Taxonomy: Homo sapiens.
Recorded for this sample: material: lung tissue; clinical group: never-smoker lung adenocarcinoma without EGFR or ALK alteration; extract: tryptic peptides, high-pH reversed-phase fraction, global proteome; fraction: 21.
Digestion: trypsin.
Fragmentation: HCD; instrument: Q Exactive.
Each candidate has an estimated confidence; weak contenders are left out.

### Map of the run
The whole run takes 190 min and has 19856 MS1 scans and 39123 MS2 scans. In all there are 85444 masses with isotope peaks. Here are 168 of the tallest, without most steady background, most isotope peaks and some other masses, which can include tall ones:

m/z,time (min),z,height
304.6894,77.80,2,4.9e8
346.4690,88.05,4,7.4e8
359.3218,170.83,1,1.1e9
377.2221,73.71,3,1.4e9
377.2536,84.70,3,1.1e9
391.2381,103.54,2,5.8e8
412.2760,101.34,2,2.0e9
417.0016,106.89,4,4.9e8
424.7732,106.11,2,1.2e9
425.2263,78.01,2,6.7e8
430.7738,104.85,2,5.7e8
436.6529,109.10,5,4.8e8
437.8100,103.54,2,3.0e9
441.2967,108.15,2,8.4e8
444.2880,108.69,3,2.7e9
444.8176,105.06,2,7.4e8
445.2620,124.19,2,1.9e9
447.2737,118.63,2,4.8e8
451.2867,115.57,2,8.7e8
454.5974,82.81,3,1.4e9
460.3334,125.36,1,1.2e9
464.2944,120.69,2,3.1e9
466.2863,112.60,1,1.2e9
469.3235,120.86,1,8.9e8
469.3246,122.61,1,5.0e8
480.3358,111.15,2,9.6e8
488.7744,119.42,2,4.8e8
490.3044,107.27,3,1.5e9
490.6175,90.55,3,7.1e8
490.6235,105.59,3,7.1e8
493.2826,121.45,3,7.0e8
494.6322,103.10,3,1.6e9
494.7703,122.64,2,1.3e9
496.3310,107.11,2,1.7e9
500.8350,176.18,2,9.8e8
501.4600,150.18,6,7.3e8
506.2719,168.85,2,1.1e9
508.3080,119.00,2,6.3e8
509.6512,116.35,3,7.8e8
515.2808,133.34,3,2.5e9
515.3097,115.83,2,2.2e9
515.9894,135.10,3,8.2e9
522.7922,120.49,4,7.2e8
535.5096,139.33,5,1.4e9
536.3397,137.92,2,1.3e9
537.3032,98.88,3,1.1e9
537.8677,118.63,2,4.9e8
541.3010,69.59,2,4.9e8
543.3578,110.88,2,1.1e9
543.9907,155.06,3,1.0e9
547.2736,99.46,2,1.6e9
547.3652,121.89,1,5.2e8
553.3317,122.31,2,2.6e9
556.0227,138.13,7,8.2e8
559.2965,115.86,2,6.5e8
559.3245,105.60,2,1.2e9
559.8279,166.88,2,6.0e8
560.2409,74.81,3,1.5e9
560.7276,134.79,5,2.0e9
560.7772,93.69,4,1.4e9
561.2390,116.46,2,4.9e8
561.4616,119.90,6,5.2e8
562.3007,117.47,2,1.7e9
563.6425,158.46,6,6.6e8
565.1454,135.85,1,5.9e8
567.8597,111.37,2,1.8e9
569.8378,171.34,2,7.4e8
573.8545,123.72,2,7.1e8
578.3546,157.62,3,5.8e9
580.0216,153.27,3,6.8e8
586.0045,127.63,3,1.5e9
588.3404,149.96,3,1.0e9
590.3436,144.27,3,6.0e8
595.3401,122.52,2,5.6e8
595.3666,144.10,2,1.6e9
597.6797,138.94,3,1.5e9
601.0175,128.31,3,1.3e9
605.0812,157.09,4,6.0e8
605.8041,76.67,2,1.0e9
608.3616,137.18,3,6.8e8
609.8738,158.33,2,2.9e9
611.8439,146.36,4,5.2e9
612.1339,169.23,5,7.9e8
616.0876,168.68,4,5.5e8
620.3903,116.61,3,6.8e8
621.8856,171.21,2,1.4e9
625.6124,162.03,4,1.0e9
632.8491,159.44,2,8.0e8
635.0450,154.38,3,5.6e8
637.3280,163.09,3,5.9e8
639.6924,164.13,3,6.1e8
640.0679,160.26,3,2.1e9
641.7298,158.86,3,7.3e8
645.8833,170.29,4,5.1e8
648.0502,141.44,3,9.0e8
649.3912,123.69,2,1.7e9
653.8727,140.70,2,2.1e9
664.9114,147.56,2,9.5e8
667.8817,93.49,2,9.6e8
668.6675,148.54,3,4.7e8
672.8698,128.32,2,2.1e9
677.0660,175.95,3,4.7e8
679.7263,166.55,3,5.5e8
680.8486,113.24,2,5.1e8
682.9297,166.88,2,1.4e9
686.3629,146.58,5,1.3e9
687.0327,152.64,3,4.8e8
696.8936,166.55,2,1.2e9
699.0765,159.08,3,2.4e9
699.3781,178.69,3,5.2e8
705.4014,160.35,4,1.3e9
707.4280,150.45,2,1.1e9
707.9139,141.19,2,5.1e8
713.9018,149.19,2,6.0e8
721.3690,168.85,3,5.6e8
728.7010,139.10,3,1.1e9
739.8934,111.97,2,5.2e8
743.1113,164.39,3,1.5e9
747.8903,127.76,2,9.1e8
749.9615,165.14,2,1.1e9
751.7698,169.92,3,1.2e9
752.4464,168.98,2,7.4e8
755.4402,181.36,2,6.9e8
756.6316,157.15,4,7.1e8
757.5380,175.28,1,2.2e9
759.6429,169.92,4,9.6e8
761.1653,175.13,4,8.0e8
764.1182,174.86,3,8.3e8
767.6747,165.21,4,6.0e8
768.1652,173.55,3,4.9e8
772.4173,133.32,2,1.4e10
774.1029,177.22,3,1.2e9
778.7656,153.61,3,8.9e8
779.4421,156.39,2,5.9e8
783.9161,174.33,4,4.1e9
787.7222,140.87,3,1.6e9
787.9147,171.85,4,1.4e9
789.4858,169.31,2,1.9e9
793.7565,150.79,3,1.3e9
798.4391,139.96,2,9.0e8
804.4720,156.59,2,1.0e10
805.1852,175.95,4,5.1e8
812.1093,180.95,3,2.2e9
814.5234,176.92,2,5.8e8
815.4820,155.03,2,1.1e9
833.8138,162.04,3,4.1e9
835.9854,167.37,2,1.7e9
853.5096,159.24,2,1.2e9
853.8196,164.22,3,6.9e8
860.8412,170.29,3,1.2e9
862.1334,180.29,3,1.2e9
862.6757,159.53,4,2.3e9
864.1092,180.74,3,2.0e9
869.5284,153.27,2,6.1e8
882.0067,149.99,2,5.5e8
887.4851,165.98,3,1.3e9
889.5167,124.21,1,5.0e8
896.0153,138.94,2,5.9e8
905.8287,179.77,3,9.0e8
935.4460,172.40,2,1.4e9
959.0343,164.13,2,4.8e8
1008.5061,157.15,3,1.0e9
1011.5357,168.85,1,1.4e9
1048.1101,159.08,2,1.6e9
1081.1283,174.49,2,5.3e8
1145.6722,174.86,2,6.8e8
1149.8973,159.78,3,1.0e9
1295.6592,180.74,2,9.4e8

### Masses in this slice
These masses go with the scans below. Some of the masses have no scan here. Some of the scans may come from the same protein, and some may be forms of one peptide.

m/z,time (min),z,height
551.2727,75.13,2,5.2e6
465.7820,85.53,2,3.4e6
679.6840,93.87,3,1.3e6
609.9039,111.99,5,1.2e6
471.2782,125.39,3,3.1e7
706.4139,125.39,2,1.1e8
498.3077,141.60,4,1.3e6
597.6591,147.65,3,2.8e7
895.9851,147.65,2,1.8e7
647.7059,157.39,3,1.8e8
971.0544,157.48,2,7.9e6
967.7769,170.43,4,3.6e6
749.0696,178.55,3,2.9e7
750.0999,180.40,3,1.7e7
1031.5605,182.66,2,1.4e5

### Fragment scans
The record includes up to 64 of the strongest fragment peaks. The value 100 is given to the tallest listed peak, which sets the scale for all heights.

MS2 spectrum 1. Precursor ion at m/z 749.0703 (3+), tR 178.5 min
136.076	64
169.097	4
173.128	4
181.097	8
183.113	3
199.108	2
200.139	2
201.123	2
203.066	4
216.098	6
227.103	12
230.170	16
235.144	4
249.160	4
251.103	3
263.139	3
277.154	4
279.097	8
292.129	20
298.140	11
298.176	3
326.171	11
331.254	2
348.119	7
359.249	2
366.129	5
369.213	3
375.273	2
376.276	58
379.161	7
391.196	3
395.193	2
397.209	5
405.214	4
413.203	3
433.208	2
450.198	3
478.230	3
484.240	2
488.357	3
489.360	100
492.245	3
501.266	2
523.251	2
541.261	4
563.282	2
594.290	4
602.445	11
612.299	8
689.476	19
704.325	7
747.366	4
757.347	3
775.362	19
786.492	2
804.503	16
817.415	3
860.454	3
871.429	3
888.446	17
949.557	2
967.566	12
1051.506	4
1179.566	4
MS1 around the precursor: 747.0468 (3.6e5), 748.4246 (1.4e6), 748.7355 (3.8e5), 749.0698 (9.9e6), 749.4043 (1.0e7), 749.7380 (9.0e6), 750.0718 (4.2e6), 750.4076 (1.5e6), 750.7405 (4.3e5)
Leading candidate: APEVSQYIYQVYDSILK[+229.1629] (99%)
Source protein: AP-2 complex subunit beta (AP2B1, P63010)
Fragment annotation:
376.276	y1
489.360	y2
602.445	y3
689.476	y4
804.503	y5
967.566	y6
169.097	b2
298.140	b3
397.209	b4
484.240	b5
612.299	b6
775.362	b7
888.446	b8
1051.506	b9
1179.566	b10
359.249	y1-NH3
786.492	y5-H2O
949.557	y6-H2O
594.290	b6-H2O
757.347	b7-H2O
369.213	a4
747.366	a7
860.454	a8
173.128	SI-CO internal
183.113	SI-H2O internal
199.108	PE-CO internal
201.123	SI internal
203.066	DS internal
216.098	SQ internal
227.103	PE internal
235.144	VY-CO internal
249.160	YI-CO internal
251.103	YD-CO internal
263.139	VY internal
277.154	YI internal
279.097	YD internal
292.129	QY internal
326.171	PEV internal
348.119	YDS-H2O internal
366.129	YDS internal
379.161	SQY internal
391.196	YQV internal
405.214	QYI internal
413.203	PEVS internal
478.230	VSQY internal
492.245	SQYI internal
541.261	PEVSQ internal
704.325	PEVSQY internal
136.076	imm. Y
230.170	cleaved tag

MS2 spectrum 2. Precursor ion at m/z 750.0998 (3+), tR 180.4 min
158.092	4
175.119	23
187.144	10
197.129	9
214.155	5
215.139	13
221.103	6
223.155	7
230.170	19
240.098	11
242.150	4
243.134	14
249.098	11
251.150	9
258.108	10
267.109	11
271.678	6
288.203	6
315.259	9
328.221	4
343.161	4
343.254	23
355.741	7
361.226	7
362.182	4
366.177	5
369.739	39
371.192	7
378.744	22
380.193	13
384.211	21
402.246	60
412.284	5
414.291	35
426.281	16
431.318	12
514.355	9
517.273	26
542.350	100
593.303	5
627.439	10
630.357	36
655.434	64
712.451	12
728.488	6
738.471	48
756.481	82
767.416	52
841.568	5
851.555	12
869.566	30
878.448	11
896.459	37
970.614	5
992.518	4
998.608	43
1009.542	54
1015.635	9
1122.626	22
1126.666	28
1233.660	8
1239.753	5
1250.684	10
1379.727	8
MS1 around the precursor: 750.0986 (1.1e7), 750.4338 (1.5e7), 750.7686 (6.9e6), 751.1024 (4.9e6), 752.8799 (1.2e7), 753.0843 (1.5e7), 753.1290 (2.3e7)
Leading candidate: [+229.1629]-LAQLTLEQILEHLDNLR (99%)
Source protein: Integrator complex subunit 3 (INTS3, Q68E01)
Fragment annotation:
175.119	y1
288.203	y2
402.246	y3
517.273	y4
630.357	y5
767.416	y6
384.211	y6^2
896.459	y7
1009.542	y8
1122.626	y9
1250.684	y10
1379.727	y11
343.254	b1
414.291	b2
542.350	b3
655.434	b4
756.481	b5
869.566	b6
998.608	b7
1126.666	b8
1239.753	b9
158.092	y1-NH3
878.448	y7-H2O
992.518	y8-NH3
1233.660	y10-NH3
738.471	b5-H2O
851.555	b6-H2O
315.259	a1
514.355	a3
627.439	a4
728.488	a5
841.568	a6
970.614	a7
187.144	LT-CO internal
197.129	LT-H2O internal
214.155	QL-CO internal
215.139	LT internal
223.155	HL-CO internal
240.098	EQ-H2O internal
242.150	QL internal
243.134	LE internal
249.098	EH-H2O internal
251.150	HL internal
258.108	EQ internal
267.109	EH internal
328.221	LTL internal
343.161	LDN internal
362.182	LEH-H2O internal
366.177	HLD internal
371.192	LEQ internal
380.193	LEH internal
230.170	cleaved tag

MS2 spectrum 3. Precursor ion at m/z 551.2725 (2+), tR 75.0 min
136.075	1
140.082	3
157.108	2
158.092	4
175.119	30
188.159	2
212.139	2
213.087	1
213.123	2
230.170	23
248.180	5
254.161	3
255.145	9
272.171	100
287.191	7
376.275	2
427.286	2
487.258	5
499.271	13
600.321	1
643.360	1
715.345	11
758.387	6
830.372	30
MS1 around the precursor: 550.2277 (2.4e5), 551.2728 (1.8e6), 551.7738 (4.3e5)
Leading candidate: [+229.1629]-GPDTDDPR (99%)
Source protein: Protein kinase C alpha type (PRKCA, P17252)
Fragment annotation:
175.119	y1
272.171	y2
287.191	b1
499.271	b3
600.321	b4
715.345	b5
830.372	b6
157.108	y1-H2O
158.092	y1-NH3
254.161	y2-H2O
255.145	y2-NH3
213.087	PD internal
230.170	cleaved tag

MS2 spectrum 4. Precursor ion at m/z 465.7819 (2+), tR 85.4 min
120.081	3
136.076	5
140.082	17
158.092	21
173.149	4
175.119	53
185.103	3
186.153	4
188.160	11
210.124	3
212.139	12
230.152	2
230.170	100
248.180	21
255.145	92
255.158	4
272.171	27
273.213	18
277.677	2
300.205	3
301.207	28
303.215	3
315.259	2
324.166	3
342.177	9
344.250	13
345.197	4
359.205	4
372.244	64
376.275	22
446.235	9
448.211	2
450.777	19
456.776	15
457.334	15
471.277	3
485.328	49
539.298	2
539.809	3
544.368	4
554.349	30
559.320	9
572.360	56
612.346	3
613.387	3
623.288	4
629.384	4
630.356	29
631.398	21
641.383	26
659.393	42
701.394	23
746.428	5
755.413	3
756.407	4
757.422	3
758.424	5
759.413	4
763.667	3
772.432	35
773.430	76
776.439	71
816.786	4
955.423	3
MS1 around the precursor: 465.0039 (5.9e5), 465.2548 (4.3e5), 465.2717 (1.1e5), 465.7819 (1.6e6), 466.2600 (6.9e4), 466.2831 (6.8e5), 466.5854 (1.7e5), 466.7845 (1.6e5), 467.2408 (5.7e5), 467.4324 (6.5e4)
Leading candidate: [+229.1629]-AALSSPR (99%)
Source protein: Integrator complex subunit 3 (INTS3, Q68E01)
Fragment annotation:
175.119	y1
272.171	y2
359.205	y3
446.235	y4
559.320	y5
630.356	y6
301.207	b1
372.244	b2
485.328	b3
572.360	b4
659.393	b5
158.092	y1-NH3
255.145	y2-NH3
342.177	y3-NH3
612.346	y6-H2O
554.349	b4-H2O
641.383	b5-H2O
273.213	a1
344.250	a2
457.334	a3
544.368	a4
631.398	a5
456.776	p-H2O^2
230.170	cleaved tag

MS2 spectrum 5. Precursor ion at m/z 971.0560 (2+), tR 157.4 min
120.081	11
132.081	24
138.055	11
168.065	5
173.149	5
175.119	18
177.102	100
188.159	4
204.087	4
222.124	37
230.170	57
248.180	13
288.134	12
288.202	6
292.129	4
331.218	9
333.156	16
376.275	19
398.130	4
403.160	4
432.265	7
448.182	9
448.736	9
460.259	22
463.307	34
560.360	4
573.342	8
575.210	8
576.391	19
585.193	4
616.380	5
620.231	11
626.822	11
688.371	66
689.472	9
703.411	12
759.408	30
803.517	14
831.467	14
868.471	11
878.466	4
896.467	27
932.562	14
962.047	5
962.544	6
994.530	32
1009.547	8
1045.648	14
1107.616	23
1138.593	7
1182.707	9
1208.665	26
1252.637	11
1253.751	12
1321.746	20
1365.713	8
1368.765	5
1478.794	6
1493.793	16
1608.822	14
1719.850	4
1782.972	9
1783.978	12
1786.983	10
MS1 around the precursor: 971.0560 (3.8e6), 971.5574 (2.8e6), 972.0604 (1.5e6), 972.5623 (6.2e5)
Leading candidate: [+229.1629]-TELDAHLENLLSK[+229.1629] (99%)
Source protein: Endophilin-B1 (SH3GLB1, Q9Y371)
Fragment annotation:
376.275	y1
463.307	y2
576.391	y3
689.472	y4
803.517	y5
932.562	y6
1045.648	y7
1182.707	y8
1253.751	y9
1368.765	y10
331.218	b1
460.259	b2
573.342	b3
688.371	b4
759.408	b5
896.467	b6
448.736	b6^2
1009.547	b7
1138.593	b8
1252.637	b9
626.822	b9^2
1365.713	b10
1478.794	b11
432.265	a2
868.471	a6
962.047	p-H2O^2
962.544	p-NH3^2
230.170	cleaved tag

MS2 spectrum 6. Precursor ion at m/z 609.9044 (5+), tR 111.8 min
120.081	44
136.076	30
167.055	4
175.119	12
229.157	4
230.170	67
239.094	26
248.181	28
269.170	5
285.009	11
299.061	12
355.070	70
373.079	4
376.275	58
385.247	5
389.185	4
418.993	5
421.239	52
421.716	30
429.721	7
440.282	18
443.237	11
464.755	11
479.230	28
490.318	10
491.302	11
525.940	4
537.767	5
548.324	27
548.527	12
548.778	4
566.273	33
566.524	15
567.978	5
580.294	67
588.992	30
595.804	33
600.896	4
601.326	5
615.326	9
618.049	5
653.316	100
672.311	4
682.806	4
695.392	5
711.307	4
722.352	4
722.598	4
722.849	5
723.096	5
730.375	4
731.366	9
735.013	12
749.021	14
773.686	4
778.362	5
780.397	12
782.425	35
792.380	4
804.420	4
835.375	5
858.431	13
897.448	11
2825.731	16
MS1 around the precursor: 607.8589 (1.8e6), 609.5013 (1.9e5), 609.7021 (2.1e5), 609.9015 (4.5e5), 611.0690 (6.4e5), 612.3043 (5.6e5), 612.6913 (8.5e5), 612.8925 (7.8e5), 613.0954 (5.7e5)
Leading candidate: [+229.1629]-ARPATDSFDDYPPRRGDDSFGDK[+229.1629] at M+2 (99%)
Source protein: Eukaryotic translation initiation factor 4B (EIF4B, P23588)
Fragment annotation:
376.275	y1
491.302	y2
548.324	y3
695.392	y4
782.425	y5
897.448	y6
525.940	y12^3
580.294	y13^3
735.013	y17^3
229.157	b2^2
421.239	b6^2
464.755	b7^2
595.804	b9^2
653.316	b10^2
731.366	y11-NH3^2
440.282	b2-NH3
269.170	b3-NH3^2
120.081	imm. F
136.076	imm. Y
230.170	cleaved tag

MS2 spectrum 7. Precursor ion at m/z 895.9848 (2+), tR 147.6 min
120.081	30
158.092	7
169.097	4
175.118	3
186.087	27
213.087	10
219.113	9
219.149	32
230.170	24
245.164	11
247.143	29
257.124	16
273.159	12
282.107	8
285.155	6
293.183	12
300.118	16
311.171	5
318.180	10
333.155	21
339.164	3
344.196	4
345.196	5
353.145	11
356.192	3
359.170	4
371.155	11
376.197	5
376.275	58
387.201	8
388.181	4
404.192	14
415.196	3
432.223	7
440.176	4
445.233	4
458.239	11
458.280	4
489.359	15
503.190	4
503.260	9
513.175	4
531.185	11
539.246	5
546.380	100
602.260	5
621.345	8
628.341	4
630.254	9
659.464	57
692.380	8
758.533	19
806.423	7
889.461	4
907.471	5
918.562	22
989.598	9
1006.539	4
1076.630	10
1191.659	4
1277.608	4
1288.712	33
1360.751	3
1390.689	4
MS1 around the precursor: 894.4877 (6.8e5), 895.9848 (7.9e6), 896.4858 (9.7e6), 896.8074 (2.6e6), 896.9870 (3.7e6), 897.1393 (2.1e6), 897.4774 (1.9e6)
Leading candidate: VFANAPDSAC[+57.0215]VIGLK[+229.1629] (99%)
Source protein: ATP-dependent 6-phosphofructokinase, liver type (PFKL, P17858)
Fragment annotation:
376.275	y1
489.359	y2
546.380	y3
659.464	y4
758.533	y5
918.562	y6
989.598	y7
1076.630	y8
1191.659	y9
1288.712	y10
247.143	b2
318.180	b3
432.223	b4
503.260	b5
415.196	b4-NH3
219.149	a2
158.092	AN-CO internal
169.097	AP internal
186.087	AN internal
213.087	PD internal
219.113	FA internal
257.124	ANA internal
282.107	PDS-H2O internal
300.118	PDS internal
333.155	FAN internal
371.155	APDS internal
404.192	FANA internal
531.185	PDSAC[+57.0215] internal
630.254	PDSAC[+57.0215]V internal
120.081	imm. F
230.170	cleaved tag

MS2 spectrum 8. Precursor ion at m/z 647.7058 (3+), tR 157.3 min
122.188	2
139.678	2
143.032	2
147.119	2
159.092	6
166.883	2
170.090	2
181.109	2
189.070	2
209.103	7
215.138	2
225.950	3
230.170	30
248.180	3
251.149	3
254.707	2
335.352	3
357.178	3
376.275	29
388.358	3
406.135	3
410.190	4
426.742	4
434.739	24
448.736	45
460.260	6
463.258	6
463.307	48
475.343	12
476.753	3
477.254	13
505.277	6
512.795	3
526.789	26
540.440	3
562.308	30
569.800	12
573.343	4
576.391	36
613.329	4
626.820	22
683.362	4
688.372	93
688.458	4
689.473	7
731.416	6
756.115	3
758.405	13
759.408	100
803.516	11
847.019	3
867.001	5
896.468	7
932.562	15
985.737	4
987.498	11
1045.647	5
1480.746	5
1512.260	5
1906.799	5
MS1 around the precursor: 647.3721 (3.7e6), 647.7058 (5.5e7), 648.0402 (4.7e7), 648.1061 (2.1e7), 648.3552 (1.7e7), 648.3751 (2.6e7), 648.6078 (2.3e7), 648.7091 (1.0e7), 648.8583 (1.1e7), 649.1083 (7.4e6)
Same neutral mass as scan 5, in a different charge state and at about the same time. The peaks in common include that scan's b9^2, y1, y2, y3, y4, y5, y6 and y7.
Leading candidate: [+229.1629]-TELDAHLENLLSK[+229.1629] (99%)
Source protein: Endophilin-B1 (SH3GLB1, Q9Y371)
Fragment annotation:
376.275	y1
463.307	y2
576.391	y3
689.473	y4
803.516	y5
932.562	y6
1045.647	y7
460.260	b2
573.343	b3
688.372	b4
759.408	b5
896.468	b6
448.736	b6^2
505.277	b7^2
569.800	b8^2
626.820	b9^2
683.362	b10^2
731.416	a5
181.109	AH-CO internal
209.103	AH internal
251.149	HL internal
357.178	LEN internal
230.170	cleaved tag

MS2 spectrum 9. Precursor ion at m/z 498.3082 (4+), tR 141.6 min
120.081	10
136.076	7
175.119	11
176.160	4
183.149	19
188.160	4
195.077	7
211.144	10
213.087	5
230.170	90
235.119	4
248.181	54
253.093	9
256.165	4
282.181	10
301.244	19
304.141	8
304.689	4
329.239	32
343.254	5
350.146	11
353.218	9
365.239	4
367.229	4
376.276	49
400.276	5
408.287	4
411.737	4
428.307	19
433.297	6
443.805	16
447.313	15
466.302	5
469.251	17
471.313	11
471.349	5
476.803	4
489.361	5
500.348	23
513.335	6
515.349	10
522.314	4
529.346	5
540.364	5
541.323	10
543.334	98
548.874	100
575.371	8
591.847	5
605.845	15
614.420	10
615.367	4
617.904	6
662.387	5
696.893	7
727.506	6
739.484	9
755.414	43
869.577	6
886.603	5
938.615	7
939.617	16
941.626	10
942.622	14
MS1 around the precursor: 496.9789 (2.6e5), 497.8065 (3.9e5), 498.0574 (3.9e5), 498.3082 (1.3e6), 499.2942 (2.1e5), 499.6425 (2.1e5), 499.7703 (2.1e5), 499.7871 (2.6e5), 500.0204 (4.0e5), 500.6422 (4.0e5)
Leading candidate: [+229.1629]-VVDPDHPLAALVRK[+229.1629] at M+2 (99%)
Source protein: Splicing factor, suppressor of white-apricot homolog (SFSWAP, Q12872)
Fragment annotation:
376.276	y1
408.287	y5^2
886.603	y6
443.805	y6^2
500.348	y7^2
548.874	y8^2
329.239	b1
428.307	b2
543.334	b3
755.414	b5
614.420	y3-NH3
727.506	y4-NH3
869.577	y6-NH3
540.364	y8-NH3^2
301.244	a1
183.149	PL-CO internal
211.144	PL internal
213.087	DP internal
235.119	HP internal
253.093	DH internal
256.165	LAA internal
282.181	PLA internal
350.146	PDH internal
353.218	PLAA internal
466.302	PLAAL internal
230.170	cleaved tag

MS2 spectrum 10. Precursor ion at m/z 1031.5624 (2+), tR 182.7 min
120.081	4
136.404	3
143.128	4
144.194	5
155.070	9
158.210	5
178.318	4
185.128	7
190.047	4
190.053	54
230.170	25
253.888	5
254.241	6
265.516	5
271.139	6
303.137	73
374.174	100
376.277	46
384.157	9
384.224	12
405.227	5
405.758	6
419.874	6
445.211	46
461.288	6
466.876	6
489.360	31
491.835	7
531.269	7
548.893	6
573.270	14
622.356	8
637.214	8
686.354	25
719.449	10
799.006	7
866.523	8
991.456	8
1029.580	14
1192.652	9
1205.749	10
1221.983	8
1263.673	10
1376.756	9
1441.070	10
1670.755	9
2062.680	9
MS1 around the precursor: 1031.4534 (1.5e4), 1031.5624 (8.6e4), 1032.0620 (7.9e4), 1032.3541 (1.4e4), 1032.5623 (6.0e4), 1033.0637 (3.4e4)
Leading candidate: [+42.0106]-M[+15.9949]IAAQLLAYYFTELK[+229.1629] (99%)
Source protein: Hexokinase-1 (HK1, P19367)
Fragment annotation:
376.277	y1
489.360	y2
719.449	y4
866.523	y5
1029.580	y6
1192.652	y7
1263.673	y8
1376.756	y9
190.053	b1
303.137	b2
374.174	b3
445.211	b4
573.270	b5
686.354	b6
622.356	b6-CH4SO
185.128	IA internal
271.139	AAQ internal
384.224	IAAQ internal
120.081	imm. F
230.170	cleaved tag

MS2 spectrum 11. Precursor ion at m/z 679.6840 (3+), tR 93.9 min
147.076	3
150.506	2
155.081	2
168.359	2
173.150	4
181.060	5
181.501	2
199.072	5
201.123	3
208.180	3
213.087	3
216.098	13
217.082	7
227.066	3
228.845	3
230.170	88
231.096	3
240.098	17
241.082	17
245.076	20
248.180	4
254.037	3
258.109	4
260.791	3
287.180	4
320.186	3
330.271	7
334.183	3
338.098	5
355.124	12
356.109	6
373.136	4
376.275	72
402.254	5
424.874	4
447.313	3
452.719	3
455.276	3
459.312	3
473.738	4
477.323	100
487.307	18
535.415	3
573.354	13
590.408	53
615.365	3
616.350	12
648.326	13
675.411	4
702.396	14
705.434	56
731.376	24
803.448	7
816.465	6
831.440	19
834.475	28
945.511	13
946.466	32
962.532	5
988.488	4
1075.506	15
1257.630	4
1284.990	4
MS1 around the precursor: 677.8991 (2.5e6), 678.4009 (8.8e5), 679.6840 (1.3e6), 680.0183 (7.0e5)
Leading candidate: SQK[+229.1629]EEDEQEDLTK[+229.1629] (99%)
Source protein: SWI/SNF complex subunit SMARCC1 (SMARCC1, Q92922)
Fragment annotation:
376.275	y1
477.323	y2
590.408	y3
705.434	y4
834.475	y5
962.532	y6
216.098	b2
573.354	b3
287.180	b3^2
702.396	b4
831.440	b5
946.466	b6
473.738	b6^2
1075.506	b7
459.312	y2-H2O
816.465	y5-H2O
945.511	y6-NH3
199.072	b2-NH3
803.448	a5
217.082	ED-CO internal
227.066	ED-H2O internal
240.098	EQ-H2O internal
245.076	ED internal
258.109	EQ internal
355.124	DEQ-H2O internal
373.136	DEQ internal
487.307	K[+229.1629]E internal
615.365	QK[+229.1629]E internal
616.350	K[+229.1629]EE internal
731.376	K[+229.1629]EED internal
230.170	cleaved tag

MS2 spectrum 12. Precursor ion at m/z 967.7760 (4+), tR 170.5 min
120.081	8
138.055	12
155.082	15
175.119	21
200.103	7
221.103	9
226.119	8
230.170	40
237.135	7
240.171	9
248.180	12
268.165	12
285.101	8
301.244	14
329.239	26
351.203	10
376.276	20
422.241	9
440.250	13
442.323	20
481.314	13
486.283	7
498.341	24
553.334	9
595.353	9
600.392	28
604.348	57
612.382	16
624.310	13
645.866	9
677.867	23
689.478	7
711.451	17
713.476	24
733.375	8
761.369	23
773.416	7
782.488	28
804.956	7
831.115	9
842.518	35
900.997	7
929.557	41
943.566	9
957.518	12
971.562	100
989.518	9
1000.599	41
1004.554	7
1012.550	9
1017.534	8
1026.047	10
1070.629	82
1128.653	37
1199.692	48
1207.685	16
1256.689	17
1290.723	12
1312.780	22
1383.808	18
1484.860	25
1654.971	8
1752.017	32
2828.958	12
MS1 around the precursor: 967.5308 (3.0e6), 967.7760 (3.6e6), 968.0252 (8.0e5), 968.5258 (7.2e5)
Leading candidate: [+229.1629]-VIGTLEEVHM[+15.9949]PQNGINHPGITALAQAFAVNPLLR at M+2 (75%); or [+229.1629]-VIGTLEEVHM[+15.9949]PQN[+0.9840]GINHPGITALAQAFAVNPLLR at M+1 (20%)
The 1 Da shift has two readings: isotope or deamidation.
Source protein: Ran GTPase-activating protein 1 (RANGAP1, P46060)
Fragment annotation, assuming the first:
175.119	y1
498.341	y4
612.382	y5
711.451	y6
782.488	y7
929.557	y8
1000.599	y9
1128.653	y10
1199.692	y11
1312.780	y12
1383.808	y13
1484.860	y14
1654.971	y16
1752.017	y17
1256.689	y24^2
329.239	b1
442.323	b2
600.392	b4
713.476	b5
842.518	b6
971.562	b7
1070.629	b8
1207.685	b9
604.348	b9^2
677.867	b10^2
989.518	b16^2
481.314	y4-NH3
595.353	y5-NH3
1290.723	b10-CH4SO
301.244	a1
943.566	a7
155.082	PG internal
200.103	AQ internal
226.119	PQ internal
237.135	VH internal
268.165	PGI internal
285.101	HM[+15.9949] internal
440.250	PGITA internal
553.334	PGITAL internal
624.310	PQNGIN internal
120.081	imm. F
230.170	cleaved tag

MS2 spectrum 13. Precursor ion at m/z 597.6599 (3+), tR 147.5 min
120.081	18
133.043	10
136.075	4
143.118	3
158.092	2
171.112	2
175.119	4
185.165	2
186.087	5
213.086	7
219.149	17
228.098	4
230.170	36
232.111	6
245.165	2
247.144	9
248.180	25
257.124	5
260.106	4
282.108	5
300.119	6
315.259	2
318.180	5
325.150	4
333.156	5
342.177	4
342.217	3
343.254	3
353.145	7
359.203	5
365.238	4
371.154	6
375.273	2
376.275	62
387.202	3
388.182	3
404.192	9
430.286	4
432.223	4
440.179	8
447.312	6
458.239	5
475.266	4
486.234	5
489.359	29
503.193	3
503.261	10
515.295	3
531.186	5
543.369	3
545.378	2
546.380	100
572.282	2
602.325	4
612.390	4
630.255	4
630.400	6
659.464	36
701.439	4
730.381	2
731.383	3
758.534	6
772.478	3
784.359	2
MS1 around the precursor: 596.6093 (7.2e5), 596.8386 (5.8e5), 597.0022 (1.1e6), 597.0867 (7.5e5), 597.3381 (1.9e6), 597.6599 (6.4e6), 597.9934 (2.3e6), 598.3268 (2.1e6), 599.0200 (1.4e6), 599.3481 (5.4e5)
The same neutral mass as scan 7, at another charge and at about the same time. Recurring here: that scan's b3, b4, b5, y1, y2, y3, y4 and y5.
Leading candidate: VFANAPDSAC[+57.0215]VIGLK[+229.1629] (99%)
Source protein: ATP-dependent 6-phosphofructokinase, liver type (PFKL, P17858)
Fragment annotation:
376.275	y1
489.359	y2
546.380	y3
659.464	y4
758.534	y5
247.144	b2
318.180	b3
432.223	b4
503.261	b5
486.234	b5-NH3
784.359	b8-H2O
219.149	a2
475.266	a5
143.118	IG-CO internal
158.092	AN-CO internal
171.112	IG internal
186.087	AN internal
213.086	PD internal
232.111	C[+57.0215]V-CO internal
257.124	ANA internal
260.106	C[+57.0215]V internal
282.108	PDS-H2O internal
300.119	PDS internal
333.156	FAN internal
371.154	APDS internal
404.192	FANA internal
531.186	PDSAC[+57.0215] internal
630.255	PDSAC[+57.0215]V internal
120.081	imm. F
133.043	imm. C(cam)
230.170	cleaved tag

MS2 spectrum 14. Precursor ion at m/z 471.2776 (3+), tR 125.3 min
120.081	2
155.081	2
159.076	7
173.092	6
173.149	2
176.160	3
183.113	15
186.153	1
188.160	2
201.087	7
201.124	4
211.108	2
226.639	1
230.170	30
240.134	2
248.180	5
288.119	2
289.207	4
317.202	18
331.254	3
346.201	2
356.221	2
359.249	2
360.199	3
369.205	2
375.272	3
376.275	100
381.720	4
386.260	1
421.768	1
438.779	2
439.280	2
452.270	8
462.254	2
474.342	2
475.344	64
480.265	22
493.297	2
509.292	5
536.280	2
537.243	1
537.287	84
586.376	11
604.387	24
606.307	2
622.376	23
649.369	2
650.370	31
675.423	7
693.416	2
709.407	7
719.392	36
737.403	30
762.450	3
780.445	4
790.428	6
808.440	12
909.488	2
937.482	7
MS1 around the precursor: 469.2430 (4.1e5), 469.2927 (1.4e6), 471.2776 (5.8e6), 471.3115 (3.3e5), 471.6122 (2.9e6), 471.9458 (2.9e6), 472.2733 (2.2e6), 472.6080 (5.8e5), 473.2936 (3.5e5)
Leading candidate: [+229.1629]-SYGLSAEVK[+229.1629] (99%)
Source protein: Calponin-3 (CNN3, Q15417) (or a close relative)
Fragment annotation:
376.275	y1
475.344	y2
604.387	y3
675.423	y4
762.450	y5
317.202	b1
480.265	b2
537.287	b3
650.370	b4
737.403	b5
808.440	b6
937.482	b7
359.249	y1-NH3
586.376	y3-H2O
462.254	b2-H2O
719.392	b5-H2O
790.428	b6-H2O
289.207	a1
452.270	a2
509.292	a3
622.376	a4
709.407	a5
780.445	a6
909.488	a7
159.076	SA internal
173.092	AE-CO internal
183.113	LS-H2O internal
201.087	AE internal
201.124	LS internal
288.119	SAE internal
230.170	cleaved tag

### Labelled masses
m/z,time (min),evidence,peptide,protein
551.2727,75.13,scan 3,[+229.1629]-GPDTDDPR,PRKCA
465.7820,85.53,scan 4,[+229.1629]-AALSSPR,INTS3
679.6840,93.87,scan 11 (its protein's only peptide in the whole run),SQK[+229.1629]EEDEQEDLTK[+229.1629],SMARCC1 (rests on one peptide)
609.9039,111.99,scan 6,[+229.1629]-ARPATDSFDDYPPRRGDDSFGDK[+229.1629] at M+2,EIF4B
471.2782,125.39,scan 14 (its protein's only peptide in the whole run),[+229.1629]-SYGLSAEVK[+229.1629],CNN3 (or a close relative) (rests on one peptide)
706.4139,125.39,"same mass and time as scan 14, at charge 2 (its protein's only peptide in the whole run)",[+229.1629]-SYGLSAEVK[+229.1629],CNN3 (or a close relative) (rests on one peptide)
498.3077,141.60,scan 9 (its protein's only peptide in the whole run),[+229.1629]-VVDPDHPLAALVRK[+229.1629] at M+2,SFSWAP (rests on one peptide)
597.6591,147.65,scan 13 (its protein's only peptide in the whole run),VFANAPDSAC[+57.0215]VIGLK[+229.1629],PFKL (rests on one peptide)
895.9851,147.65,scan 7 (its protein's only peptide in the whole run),VFANAPDSAC[+57.0215]VIGLK[+229.1629],PFKL (rests on one peptide)
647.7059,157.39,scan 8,[+229.1629]-TELDAHLENLLSK[+229.1629],SH3GLB1
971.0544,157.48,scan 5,[+229.1629]-TELDAHLENLLSK[+229.1629],SH3GLB1
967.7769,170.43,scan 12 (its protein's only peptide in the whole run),[+229.1629]-VIGTLEEVHM[+15.9949]PQNGINHPGITALAQAFAVNPLLR at M+2 (uncertain),RANGAP1 (rests on one peptide)
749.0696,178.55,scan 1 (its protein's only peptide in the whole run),APEVSQYIYQVYDSILK[+229.1629],AP2B1 (rests on one peptide)
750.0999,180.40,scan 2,[+229.1629]-LAQLTLEQILEHLDNLR,INTS3
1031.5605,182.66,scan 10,[+42.0106]-M[+15.9949]IAAQLLAYYFTELK[+229.1629],HK1

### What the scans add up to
- Scans 2 and 4: 2 peptides of Integrator complex subunit 3 (INTS3, Q68E01). These scans cover residues 916-932 and 991-997 of its 1043 residues.